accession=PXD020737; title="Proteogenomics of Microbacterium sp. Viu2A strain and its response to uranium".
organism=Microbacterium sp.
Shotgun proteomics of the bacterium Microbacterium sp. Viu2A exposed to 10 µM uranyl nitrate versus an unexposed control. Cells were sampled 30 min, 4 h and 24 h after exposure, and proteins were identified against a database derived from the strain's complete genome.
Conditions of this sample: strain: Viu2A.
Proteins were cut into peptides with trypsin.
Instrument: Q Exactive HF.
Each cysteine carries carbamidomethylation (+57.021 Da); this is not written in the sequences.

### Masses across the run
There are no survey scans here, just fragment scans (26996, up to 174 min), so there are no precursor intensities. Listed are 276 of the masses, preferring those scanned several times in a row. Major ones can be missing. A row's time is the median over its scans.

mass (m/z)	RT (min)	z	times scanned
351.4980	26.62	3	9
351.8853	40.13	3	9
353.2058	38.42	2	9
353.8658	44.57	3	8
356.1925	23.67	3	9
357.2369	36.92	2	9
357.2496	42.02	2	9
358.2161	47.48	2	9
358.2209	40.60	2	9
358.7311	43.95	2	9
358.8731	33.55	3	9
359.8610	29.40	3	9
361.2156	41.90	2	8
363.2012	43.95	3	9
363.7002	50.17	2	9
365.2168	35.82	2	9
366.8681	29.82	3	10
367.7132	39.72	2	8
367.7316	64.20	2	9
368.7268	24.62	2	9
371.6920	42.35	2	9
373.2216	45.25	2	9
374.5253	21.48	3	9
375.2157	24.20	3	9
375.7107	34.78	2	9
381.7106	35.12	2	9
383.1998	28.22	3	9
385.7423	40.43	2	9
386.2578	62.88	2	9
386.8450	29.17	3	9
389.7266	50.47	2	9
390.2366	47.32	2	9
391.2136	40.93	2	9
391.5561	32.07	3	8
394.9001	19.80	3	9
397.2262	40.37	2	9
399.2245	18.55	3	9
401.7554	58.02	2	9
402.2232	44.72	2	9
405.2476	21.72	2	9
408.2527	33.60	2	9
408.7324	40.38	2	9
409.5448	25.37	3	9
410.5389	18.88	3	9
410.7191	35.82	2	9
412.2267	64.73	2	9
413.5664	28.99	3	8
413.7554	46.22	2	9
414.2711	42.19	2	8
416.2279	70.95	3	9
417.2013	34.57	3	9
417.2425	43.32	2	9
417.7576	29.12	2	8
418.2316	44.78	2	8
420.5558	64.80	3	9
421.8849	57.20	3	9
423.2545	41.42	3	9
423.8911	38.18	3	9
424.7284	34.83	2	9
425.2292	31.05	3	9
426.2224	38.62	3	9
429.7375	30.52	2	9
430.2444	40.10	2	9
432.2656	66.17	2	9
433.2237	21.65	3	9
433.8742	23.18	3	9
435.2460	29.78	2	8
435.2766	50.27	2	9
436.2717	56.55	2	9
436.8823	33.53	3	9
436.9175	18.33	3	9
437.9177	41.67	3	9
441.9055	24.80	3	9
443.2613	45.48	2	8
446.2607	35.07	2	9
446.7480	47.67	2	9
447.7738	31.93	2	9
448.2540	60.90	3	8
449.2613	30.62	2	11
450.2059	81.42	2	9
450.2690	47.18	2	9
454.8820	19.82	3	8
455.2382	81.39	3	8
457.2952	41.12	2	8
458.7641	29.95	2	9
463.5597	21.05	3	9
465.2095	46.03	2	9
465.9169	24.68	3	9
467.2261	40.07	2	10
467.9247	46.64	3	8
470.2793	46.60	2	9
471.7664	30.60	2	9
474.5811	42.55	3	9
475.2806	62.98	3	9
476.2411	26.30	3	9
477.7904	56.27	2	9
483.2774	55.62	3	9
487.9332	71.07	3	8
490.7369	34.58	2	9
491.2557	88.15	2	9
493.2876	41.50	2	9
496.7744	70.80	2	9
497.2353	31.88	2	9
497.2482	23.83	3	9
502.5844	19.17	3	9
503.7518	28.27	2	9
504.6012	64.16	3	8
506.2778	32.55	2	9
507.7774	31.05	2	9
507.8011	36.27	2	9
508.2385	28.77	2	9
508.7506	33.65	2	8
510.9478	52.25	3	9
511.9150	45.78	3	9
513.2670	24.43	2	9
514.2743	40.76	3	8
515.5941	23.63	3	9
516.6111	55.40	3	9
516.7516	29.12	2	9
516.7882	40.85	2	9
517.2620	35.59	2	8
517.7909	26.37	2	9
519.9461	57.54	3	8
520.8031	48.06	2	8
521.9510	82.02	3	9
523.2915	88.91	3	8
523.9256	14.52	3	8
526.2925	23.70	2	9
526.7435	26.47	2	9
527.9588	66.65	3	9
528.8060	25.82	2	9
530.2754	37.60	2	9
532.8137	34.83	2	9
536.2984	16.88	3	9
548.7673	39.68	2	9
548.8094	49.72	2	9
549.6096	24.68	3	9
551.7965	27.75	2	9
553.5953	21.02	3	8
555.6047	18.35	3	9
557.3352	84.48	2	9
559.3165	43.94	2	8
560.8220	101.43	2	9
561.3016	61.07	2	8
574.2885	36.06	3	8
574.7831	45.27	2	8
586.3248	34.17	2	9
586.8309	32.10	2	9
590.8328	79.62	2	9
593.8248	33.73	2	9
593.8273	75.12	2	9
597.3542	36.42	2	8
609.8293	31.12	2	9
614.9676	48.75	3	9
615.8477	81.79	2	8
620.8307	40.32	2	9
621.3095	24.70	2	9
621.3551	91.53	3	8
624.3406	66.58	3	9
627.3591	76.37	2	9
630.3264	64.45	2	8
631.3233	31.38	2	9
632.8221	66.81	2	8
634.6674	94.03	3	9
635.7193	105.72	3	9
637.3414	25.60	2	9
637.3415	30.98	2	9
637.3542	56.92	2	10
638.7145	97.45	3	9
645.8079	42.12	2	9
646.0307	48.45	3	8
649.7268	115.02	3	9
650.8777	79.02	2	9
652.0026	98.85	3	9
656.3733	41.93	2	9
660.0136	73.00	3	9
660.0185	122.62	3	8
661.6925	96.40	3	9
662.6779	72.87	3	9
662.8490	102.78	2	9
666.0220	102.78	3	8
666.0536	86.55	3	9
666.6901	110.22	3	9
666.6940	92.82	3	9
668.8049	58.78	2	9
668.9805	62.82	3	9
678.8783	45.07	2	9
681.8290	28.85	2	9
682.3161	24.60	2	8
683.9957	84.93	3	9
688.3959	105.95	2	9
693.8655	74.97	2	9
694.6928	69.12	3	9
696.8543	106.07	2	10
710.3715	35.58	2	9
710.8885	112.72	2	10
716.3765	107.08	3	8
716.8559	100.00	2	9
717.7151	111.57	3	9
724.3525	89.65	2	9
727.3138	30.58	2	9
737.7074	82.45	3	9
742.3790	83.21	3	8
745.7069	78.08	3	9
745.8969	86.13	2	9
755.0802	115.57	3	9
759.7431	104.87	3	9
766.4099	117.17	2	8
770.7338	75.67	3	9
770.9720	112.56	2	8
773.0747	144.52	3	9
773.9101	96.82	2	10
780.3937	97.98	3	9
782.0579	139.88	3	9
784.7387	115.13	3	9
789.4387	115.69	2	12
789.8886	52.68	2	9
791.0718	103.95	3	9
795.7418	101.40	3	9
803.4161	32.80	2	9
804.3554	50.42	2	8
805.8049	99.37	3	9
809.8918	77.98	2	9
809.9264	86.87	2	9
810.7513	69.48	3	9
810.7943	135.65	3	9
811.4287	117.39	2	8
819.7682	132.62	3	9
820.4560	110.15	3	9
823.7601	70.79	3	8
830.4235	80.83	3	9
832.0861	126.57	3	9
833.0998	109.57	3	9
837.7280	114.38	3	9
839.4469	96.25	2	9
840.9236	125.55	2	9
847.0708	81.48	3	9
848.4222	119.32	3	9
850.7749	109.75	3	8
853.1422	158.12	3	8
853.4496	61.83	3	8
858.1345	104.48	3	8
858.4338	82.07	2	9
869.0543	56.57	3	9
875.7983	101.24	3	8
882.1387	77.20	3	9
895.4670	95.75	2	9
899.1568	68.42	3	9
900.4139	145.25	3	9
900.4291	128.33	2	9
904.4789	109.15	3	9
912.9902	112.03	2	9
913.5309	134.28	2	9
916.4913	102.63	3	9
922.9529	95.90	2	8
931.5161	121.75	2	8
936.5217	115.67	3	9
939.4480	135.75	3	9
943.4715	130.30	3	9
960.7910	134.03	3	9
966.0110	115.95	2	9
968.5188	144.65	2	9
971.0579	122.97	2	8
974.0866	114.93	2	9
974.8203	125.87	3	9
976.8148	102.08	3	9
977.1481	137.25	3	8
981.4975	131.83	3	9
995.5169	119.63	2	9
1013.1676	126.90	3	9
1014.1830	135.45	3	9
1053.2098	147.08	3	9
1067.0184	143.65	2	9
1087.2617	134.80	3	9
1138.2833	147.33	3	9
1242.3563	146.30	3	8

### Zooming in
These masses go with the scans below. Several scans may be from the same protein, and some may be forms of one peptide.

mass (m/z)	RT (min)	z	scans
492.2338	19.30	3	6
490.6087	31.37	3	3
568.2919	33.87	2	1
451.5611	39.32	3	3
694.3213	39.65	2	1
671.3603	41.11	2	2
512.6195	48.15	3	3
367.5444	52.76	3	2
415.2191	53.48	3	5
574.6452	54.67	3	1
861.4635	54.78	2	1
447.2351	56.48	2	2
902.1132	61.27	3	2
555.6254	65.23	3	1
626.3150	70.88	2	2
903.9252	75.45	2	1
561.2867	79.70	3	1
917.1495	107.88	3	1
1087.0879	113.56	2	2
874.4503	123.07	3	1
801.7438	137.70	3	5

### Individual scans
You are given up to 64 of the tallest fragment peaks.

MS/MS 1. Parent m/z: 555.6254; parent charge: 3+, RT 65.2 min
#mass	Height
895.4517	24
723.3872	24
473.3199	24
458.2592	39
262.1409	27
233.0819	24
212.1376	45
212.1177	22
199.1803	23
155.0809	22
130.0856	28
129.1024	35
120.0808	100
Hits: {"LPGGEFIEVHQPVDK": "toss-up"}
Source protein: Cytochrome bc1 complex cytochrome b subunit (F6W70_10200, A0AAD3X5L8, Microbacterium maritypicum), if the peptide is right
Annotated peaks:
ion	m/z
y2 +DK	262.1409
y4 +PV	458.2592
y6 +HQ	723.3872
y1-H2O	129.1024
y1-NH3	130.0856
internal PG	155.0809
immonium F	120.0808

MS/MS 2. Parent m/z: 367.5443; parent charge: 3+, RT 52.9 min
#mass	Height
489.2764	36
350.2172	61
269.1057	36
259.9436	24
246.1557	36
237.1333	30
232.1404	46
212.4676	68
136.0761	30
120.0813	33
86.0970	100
Hits: {"VHLYVGSIGR": "very likely"}
Source protein: Hemagglutinin (PWF71_10790, A0AAJ5SJY6, Microbacterium maritypicum)
Annotated peaks:
ion	m/z
y2 +GR	232.1404
y5 +GSI	489.2764
b2 +VH	237.1333
b3 +L	350.2172
immonium L/I	86.0970
immonium Y	136.0761

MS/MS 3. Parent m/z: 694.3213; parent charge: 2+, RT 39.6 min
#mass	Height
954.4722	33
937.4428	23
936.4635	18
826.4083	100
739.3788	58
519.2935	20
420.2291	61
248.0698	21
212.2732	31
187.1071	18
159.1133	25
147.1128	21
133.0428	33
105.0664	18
Hits: {"VSSCQSGYVCIK": "near certain"}
Source protein: Hemagglutinin (PWF71_10790, A0AAJ5SJY6, Microbacterium maritypicum)
Annotated peaks:
ion	m/z
y1 +K	147.1128
y3 +CI	420.2291
y4 +V	519.2935
y6 +GY	739.3788
y7 +S	826.4083
y8 +Q	954.4722
b2 +VS	187.1071
y8-H2O	936.4635
y8-NH3	937.4428
a2	159.1133
internal SC	248.0698
immonium C(cam)	133.0428

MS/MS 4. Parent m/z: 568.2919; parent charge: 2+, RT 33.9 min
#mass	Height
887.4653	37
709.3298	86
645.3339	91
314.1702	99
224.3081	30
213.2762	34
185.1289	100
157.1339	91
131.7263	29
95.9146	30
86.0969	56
Hits: {"LAELGAM[+15.9949]ATSR": "very likely"}
Source protein: Dihydroorotase (pyrC, A0AAD3X5H9, Microbacterium maritypicum)
Annotated peaks:
ion	m/z
y7	709.3298
b2 +LA	185.1289
b3 +E	314.1702
y7-CH4SO	645.3339
a2	157.1339
immonium L/I	86.0969

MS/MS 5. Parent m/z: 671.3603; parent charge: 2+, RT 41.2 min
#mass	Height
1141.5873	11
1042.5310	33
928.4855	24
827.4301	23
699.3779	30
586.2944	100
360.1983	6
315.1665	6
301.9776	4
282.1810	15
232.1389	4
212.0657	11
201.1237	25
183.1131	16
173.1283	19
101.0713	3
Hits: {"VTVNTQIPEQGR": "near certain"}
Source protein: Hemagglutinin (PWF71_10790, A0AAJ5SJY6, Microbacterium maritypicum)
Annotated peaks:
ion	m/z
y2 +GR	232.1389
y3 +Q	360.1983
y5 +PE	586.2944
y6 +I	699.3779
y7 +Q	827.4301
y8 +T	928.4855
y9 +N	1042.5310
y10 +V	1141.5873
b2 +VT	201.1237
b2-H2O	183.1131
b3-H2O	282.1810
a2	173.1283
internal TVN	315.1665
immonium Q	101.0713

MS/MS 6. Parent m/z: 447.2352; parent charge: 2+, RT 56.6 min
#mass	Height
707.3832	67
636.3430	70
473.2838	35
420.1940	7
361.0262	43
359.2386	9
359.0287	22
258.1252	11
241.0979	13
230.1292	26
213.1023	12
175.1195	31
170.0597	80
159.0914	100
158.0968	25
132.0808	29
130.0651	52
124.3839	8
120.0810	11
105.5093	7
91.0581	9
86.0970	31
Hits: {"WAYNALR": "near certain"}
Source protein: Kojibiose phosphorylase (MLI01_04840, A0A4Y4B456, Microbacterium maritypicum)
Annotated peaks:
ion	m/z
y1 +R	175.1195
y3 +AL	359.2386
y4 +N	473.2838
y5 +Y	636.3430
y6 +A	707.3832
b2 +WA	258.1252
a2	230.1292
immonium L/I	86.0970
immonium W	159.0914

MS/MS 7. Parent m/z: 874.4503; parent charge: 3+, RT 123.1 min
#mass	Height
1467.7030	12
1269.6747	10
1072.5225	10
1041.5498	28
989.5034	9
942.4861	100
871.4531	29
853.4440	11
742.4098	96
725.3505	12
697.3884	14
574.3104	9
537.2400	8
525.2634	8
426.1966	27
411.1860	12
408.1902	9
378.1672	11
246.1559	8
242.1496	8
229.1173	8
Hits: {"QLDALGVEYTYVDLVAEPAAADVAK": "very likely"}
Source protein: Glutaredoxin family protein (NMQ05_02665, A0ACD4B7T9, Microbacterium maritypicum)
Annotated peaks:
ion	m/z
y6	574.3104
y8 +PA	742.4098
y9 +E	871.4531
y10 +A	942.4861
y11 +V	1041.5498
y13 +DL	1269.6747
b2 +QL	242.1496
b7	697.3884
b9 +EY	989.5034
b13	1467.7030
y9-H2O	853.4440
b4-NH3	411.1860
b10-H2O	1072.5225
internal LD	229.1173
internal YVD	378.1672
internal PAAAD	426.1966
internal PAAADV	525.2634

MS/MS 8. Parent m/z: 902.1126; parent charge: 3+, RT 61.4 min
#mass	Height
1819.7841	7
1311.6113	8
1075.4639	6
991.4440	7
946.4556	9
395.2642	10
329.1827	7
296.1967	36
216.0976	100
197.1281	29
Hits: {"TNIPVVVYPDASHHVEPSNADVESK": "toss-up"}
Source protein: Glutaredoxin family protein (NMQ05_02665, A0ACD4B7T9, Microbacterium maritypicum), if the peptide is right
Annotated peaks:
ion	m/z
y9	946.4556
y12 +HVE	1311.6113
y18++	991.4440
b2 +TN	216.0976
b3 +I	329.1827
internal PV	197.1281
internal PVV	296.1967
internal PVVV	395.2642

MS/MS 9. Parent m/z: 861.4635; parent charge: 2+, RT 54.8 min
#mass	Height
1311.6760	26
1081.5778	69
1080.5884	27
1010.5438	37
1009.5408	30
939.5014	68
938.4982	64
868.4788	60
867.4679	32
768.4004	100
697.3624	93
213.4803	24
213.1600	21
Hits: {"VLAGATEAAAVAPAPAGER": "very likely"}
Source protein: DNA polymerase III subunit gamma/tau (dnaX, A0A4Y4B545, Microbacterium maritypicum)
Annotated peaks:
ion	m/z
y7	697.3624
y8 +A	768.4004
y9 +V	867.4679
y10 +A	938.4982
y11 +A	1009.5408
y12 +A	1080.5884
b2 +VL	213.1600
y10 iso1	939.5014
y11 iso1	1010.5438

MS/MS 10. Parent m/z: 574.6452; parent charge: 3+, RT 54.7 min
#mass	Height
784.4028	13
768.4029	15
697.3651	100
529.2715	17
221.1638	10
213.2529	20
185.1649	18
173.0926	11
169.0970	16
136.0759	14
Hits: {"VLAGATEAAAVAPAPAGER": "toss-up"}
Source protein: DNA polymerase III subunit gamma/tau (dnaX, A0A4Y4B545, Microbacterium maritypicum), if the peptide is right
Annotated peaks:
ion	m/z
y5	529.2715
y7 +PA	697.3651
y8 +A	768.4029
a2	185.1649
internal AP	169.0970
internal AT	173.0926

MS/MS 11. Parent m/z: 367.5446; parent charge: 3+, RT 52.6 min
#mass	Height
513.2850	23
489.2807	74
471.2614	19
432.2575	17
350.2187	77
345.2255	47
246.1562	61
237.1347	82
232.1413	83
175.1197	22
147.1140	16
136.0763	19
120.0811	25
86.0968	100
The same precursor as scan 2 and at about the same time. The peaks in common include that scan's b2, b3, y2 and y5.
Hits: {"VHLYVGSIGR": "near certain"}
Source protein: Hemagglutinin (PWF71_10790, A0AAJ5SJY6, Microbacterium maritypicum)
Annotated peaks:
ion	m/z
y1 +R	175.1197
y2 +G	232.1413
y3 +I	345.2255
y4 +S	432.2575
y5 +G	489.2807
b2 +VH	237.1347
b3 +L	350.2187
b4 +Y	513.2850
immonium L/I	86.0968
immonium Y	136.0763

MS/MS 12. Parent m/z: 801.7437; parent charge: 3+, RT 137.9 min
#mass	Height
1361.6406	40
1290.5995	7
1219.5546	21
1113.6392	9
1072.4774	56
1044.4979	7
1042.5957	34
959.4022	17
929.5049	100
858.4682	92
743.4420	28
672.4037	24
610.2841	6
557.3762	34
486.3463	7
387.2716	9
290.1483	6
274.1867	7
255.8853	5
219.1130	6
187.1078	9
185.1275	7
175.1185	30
Hits: {"DVDGTDREALFAALADADAVLVR": "near certain"}
Source protein: Phosphoglycerate dehydrogenase (serA, A0ACD4B1K4, Microbacterium maritypicum)
Annotated peaks:
ion	m/z
y1 +R	175.1185
y2 +V	274.1867
y3 +L	387.2716
y4 +V	486.3463
y5 +A	557.3762
y6 +D	672.4037
y7 +A	743.4420
y8 +D	858.4682
y9 +A	929.5049
y10 +L	1042.5957
y11 +A	1113.6392
b9	959.4022
b10 +L	1072.4774
b11 +F	1219.5546
b11++	610.2841
b12 +A	1290.5995
b13 +A	1361.6406
a2	187.1078
a10	1044.4979
internal AL	185.1275
internal FA	219.1130
internal FAA	290.1483

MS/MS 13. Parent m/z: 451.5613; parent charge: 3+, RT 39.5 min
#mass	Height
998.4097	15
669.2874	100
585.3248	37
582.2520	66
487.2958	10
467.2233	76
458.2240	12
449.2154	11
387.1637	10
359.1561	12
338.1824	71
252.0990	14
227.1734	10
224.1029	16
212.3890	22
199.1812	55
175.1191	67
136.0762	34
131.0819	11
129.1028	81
Hits: {"LLKDDVSDEYR": "near certain"}
Source protein: Phosphoglycerate dehydrogenase (serA, A0ACD4B1K4, Microbacterium maritypicum)
Annotated peaks:
ion	m/z
y1 +R	175.1191
y2 +Y	338.1824
y3 +E	467.2233
y4 +D	582.2520
y5 +S	669.2874
y8 +DDV	998.4097
b2 +LL	227.1734
b5 +KDD	585.3248
y3-H2O	449.2154
a2	199.1812
internal KDD	359.1561
internal KDDV	458.2240
immonium Y	136.0762

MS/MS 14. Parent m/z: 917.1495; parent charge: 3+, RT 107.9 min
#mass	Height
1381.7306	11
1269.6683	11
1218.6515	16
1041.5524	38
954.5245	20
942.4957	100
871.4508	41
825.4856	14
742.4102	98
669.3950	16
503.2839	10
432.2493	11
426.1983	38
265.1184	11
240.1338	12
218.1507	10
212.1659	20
Relative to scan 7, this peptide measures about 128.10 Da heavier. Shared peaks include scan 7's y8, y9, y10, y11 and y13. Shifted by that mass: that scan's b7 to 825.4856 (b8 here).
Hits: {"KQLDALGVEYTYVDLVAEPAAADVAK": "very likely"}
Source protein: Glutaredoxin family protein (NMQ05_02665, A0ACD4B7T9, Microbacterium maritypicum)
Annotated peaks:
ion	m/z
y2 +AK	218.1507
y4 +DV	432.2493
y5 +A	503.2839
y8 +PAA	742.4102
y9 +E	871.4508
y10 +A	942.4957
y11 +V	1041.5524
y13 +DL	1269.6683
b6	669.3950
b8 +GV	825.4856
b9 +E	954.5245
b11 +YT	1218.6515
b2-NH3	240.1338
internal YT	265.1184
internal PAAAD	426.1983

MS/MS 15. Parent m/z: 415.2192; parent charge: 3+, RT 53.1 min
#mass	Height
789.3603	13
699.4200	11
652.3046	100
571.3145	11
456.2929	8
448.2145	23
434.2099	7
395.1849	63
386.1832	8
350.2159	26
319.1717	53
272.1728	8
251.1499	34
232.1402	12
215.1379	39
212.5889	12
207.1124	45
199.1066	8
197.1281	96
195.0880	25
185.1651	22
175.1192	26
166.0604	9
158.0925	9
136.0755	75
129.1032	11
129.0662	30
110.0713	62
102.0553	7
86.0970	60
Hits: {"EIVLHGFESGR": "near certain"}
Source protein: Cytochrome bc1 complex cytochrome b subunit (F6W70_10200, A0AAD3X5L8, Microbacterium maritypicum)
Annotated peaks:
ion	m/z
y1 +R	175.1192
y2 +G	232.1402
y3 +S	319.1717
y4 +E	448.2145
y6 +GF	652.3046
y7 +H	789.3603
y7++	395.1849
y1-NH3	158.0925
y7-H2O++	386.1832
a1	102.0553
a2	215.1379
internal HG	195.0880
internal LH	251.1499
internal VLH	350.2159
immonium L/I	86.0970
immonium H	110.0713

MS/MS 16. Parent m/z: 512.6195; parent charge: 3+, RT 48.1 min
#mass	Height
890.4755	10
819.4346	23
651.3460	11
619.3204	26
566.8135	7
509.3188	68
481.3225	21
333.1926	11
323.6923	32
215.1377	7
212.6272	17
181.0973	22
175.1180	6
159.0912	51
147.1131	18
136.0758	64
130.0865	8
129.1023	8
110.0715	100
Hits: {"RIPAAHASLSAGAWK": "near certain"}
Source protein: Phosphoglycerate dehydrogenase (serA, A0ACD4B1K4, Microbacterium maritypicum)
Annotated peaks:
ion	m/z
y1 +K	147.1131
y2 +W	333.1926
y6	619.3204
y8 +SL	819.4346
y9 +A	890.4755
b5	509.3188
b6++ +H	323.6923
b12++	566.8135
y1-H2O	129.1023
y1-NH3	130.0865
b3-H2O++	175.1180
a5	481.3225
immonium H	110.0715
immonium W	159.0912

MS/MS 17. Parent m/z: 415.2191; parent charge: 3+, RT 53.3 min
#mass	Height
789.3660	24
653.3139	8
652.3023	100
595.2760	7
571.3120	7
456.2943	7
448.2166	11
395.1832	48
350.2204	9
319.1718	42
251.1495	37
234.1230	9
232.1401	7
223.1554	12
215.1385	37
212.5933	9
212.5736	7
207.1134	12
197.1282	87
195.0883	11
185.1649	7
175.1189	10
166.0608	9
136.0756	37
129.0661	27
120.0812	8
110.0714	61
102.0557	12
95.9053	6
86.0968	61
Same precursor as scan 15 and at about the same time. The peaks in common include scan 15's y1, y2, y3, y4, y6, y7 and y7++.
Hits: {"EIVLHGFESGR": "near certain"}
Source protein: Cytochrome bc1 complex cytochrome b subunit (F6W70_10200, A0AAD3X5L8, Microbacterium maritypicum)
Annotated peaks:
ion	m/z
y1 +R	175.1189
y2 +G	232.1401
y3 +S	319.1718
y4 +E	448.2166
y5 +F	595.2760
y6 +G	652.3023
y7 +H	789.3660
y7++	395.1832
a1	102.0557
a2	215.1385
internal HG	195.0883
internal LH-CO	223.1554
internal LH	251.1495
internal VLH	350.2204
immonium L/I	86.0968
immonium H	110.0714
immonium F	120.0812

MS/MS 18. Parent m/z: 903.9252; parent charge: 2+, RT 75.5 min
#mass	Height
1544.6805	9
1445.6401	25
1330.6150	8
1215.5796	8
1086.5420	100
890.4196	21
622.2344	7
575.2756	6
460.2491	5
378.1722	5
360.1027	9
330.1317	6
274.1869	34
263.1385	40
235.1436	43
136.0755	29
Hits: {"VYVDDEPVSLDDADVR": "near certain"}
Source protein: Kojibiose phosphorylase (MLI01_04840, A0A4Y4B456, Microbacterium maritypicum)
Annotated peaks:
ion	m/z
y2 +VR	274.1869
y4 +AD	460.2491
y5 +D	575.2756
y8 +SLD	890.4196
y10 +PV	1086.5420
y11 +E	1215.5796
y12 +D	1330.6150
y13 +D	1445.6401
y14 +V	1544.6805
b2 +VY	263.1385
a2	235.1436
internal VDD	330.1317
internal DDE	360.1027
immonium Y	136.0755

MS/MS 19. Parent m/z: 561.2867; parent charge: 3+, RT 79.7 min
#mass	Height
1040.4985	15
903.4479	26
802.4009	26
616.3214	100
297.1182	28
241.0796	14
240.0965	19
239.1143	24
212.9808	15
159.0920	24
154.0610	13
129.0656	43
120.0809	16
Hits: {"EQGLITHTWPSAWR": "very likely"}
Source protein: Hemagglutinin (PWF71_10790, A0AAJ5SJY6, Microbacterium maritypicum)
Annotated peaks:
ion	m/z
y5	616.3214
y6 +W	802.4009
y7 +T	903.4479
y8 +H	1040.4985
b2-H2O	240.0965
b2-NH3	241.0796
b3-H2O	297.1182
internal TH	239.1143
immonium W	159.0920

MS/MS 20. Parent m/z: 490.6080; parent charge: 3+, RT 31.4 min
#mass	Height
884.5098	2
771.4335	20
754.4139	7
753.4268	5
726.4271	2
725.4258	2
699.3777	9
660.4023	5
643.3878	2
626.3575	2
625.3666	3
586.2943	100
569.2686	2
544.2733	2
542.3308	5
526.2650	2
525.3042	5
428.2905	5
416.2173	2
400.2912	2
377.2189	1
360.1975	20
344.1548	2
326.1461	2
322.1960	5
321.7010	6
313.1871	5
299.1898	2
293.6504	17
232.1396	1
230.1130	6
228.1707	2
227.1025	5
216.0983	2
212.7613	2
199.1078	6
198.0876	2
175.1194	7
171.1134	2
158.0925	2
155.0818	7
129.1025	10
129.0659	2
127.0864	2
Against scan 5, the neutral mass is about 128.10 Da heavier. Recurring here: scan 5's y2, y3, y5 and y6.
Hits: {"KVTVNTQIPEQGR": "near certain"}
Source protein: Hemagglutinin (PWF71_10790, A0AAJ5SJY6, Microbacterium maritypicum)
Annotated peaks:
ion	m/z
y1 +R	175.1194
y2 +G	232.1396
y3 +Q	360.1975
y5 +PE	586.2943
y5++	293.6504
y6 +I	699.3777
b2 +KV	228.1707
b4 +TV	428.2905
b5 +N	542.3308
b6 +T	643.3878
b6++	322.1960
b7 +Q	771.4335
b8 +I	884.5098
y1-NH3	158.0925
y5-NH3	569.2686
b5-NH3	525.3042
b6-H2O	625.3666
b6-NH3	626.3575
b6-H2O++	313.1871
b7-H2O	753.4268
b7-NH3	754.4139
b7-H2O++	377.2189
a4	400.2912
internal NT-H2O	198.0876
internal PE-CO	199.1078
internal NT	216.0983
internal PE	227.1025
internal TQ	230.1130
internal NTQ-H2O	326.1461
internal NTQ	344.1548
internal TVNT	416.2173

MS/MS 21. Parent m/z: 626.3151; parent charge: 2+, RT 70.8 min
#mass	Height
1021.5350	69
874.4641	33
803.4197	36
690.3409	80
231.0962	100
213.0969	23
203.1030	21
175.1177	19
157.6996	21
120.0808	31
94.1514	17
Hits: {"TEFALSDDVVR": "near certain"}
Source protein: FHA domain-containing protein (PWF71_14210, A0AAJ5VA24, Microbacterium maritypicum)
Annotated peaks:
ion	m/z
y1 +R	175.1177
y6	690.3409
y7 +L	803.4197
y8 +A	874.4641
y9 +F	1021.5350
b2 +TE	231.0962
a2	203.1030
immonium F	120.0808

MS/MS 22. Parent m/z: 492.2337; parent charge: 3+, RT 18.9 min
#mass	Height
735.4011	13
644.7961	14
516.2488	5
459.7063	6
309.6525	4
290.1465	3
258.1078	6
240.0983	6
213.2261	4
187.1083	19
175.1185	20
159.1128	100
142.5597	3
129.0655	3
Hits: {"SVEQINADGDRDR": "near certain"}
Source protein: ATP-dependent Clp protease proteolytic subunit (NMQ05_07515, A0ACD4B9Y4, Microbacterium maritypicum)
Annotated peaks:
ion	m/z
y1 +R	175.1185
y2 +D	290.1465
y5++ +GDR	309.6525
y8++ +NAD	459.7063
y9++ +I	516.2488
y11++ +EQ	644.7961
b2 +SV	187.1083
a2	159.1128
internal EQ-H2O	240.0983
internal EQ	258.1078

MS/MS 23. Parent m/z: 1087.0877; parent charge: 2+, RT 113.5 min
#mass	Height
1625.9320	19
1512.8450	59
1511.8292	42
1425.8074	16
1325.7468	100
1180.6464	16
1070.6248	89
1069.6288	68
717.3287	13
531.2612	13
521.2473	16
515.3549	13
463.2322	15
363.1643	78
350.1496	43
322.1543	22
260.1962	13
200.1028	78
Hits: {"AQYWLSVGAQPTEQVAAILK": "very likely"}
Source protein: Small ribosomal subunit protein bS16 (rpsP, A0A4Y4B6K9, Microbacterium maritypicum)
Annotated peaks:
ion	m/z
y2 +LK	260.1962
y5 +AAI	515.3549
y10	1069.6288
y13 +GAQ	1325.7468
y15 +SV	1511.8292
b2 +AQ	200.1028
b3 +Y	363.1643
y11-NH3	1180.6464
internal YW-CO	322.1543
internal YW	350.1496
internal YWL	463.2322
y10 iso1	1070.6248
y15 iso1	1512.8450

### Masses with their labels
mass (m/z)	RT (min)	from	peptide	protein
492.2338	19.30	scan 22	SVEQINADGDRDR	ATP-dependent Clp protease proteolytic subunit (A0ACD4B9Y4)
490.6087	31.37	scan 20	KVTVNTQIPEQGR	Hemagglutinin (A0AAJ5SJY6)
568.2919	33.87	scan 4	LAELGAM[+15.9949]ATSR	pyrC
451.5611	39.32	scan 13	LLKDDVSDEYR	serA
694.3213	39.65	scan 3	VSSCQSGYVCIK	Hemagglutinin (A0AAJ5SJY6)
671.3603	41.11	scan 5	VTVNTQIPEQGR	Hemagglutinin (A0AAJ5SJY6)
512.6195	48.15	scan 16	RIPAAHASLSAGAWK	serA
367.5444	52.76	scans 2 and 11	VHLYVGSIGR	Hemagglutinin (A0AAJ5SJY6)
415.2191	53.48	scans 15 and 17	EIVLHGFESGR	Cytochrome bc1 complex cytochrome b subunit (A0AAD3X5L8)
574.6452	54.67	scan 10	VLAGATEAAAVAPAPAGER (uncertain)	dnaX, if the peptide is right
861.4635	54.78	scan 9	VLAGATEAAAVAPAPAGER	dnaX
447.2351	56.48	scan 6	WAYNALR	Kojibiose phosphorylase (A0A4Y4B456)
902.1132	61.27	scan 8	TNIPVVVYPDASHHVEPSNADVESK (uncertain)	Glutaredoxin family protein (A0ACD4B7T9), if the peptide is right
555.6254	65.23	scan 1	LPGGEFIEVHQPVDK (uncertain)	Cytochrome bc1 complex cytochrome b subunit (A0AAD3X5L8), if the peptide is right
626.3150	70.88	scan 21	TEFALSDDVVR	FHA domain-containing protein (A0AAJ5VA24)
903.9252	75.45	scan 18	VYVDDEPVSLDDADVR	Kojibiose phosphorylase (A0A4Y4B456)
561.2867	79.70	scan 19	EQGLITHTWPSAWR	Hemagglutinin (A0AAJ5SJY6)
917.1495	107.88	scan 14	KQLDALGVEYTYVDLVAEPAAADVAK	Glutaredoxin family protein (A0ACD4B7T9)
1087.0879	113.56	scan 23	AQYWLSVGAQPTEQVAAILK	rpsP
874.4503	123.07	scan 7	QLDALGVEYTYVDLVAEPAAADVAK	Glutaredoxin family protein (A0ACD4B7T9)
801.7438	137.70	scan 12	DVDGTDREALFAALADADAVLVR	serA

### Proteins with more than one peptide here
- Scans 2, 3, 5, 11, 19 and 20: 5 peptides of Hemagglutinin (PWF71_10790, A0AAJ5SJY6, Microbacterium maritypicum). These scans cover residues 91-102, 153-166, 604-616 and 649-658 of its 938 residues.
- Scans 6 and 18: 2 peptides of Kojibiose phosphorylase (MLI01_04840, A0A4Y4B456, Microbacterium maritypicum). These scans cover residues 91-106 and 388-394 of its 834 residues.
- Scans 7 and 14: 2 peptides of Glutaredoxin family protein (NMQ05_02665, A0ACD4B7T9, Microbacterium maritypicum). These scans cover residues 25-50 of its 87 residues. Scan 8 may belong here too.
- Scans 12, 13 and 16: 3 peptides of Phosphoglycerate dehydrogenase (serA, A0ACD4B1K4, Microbacterium maritypicum). These scans cover residues 28-50, 116-130 and 403-413 of its 534 residues.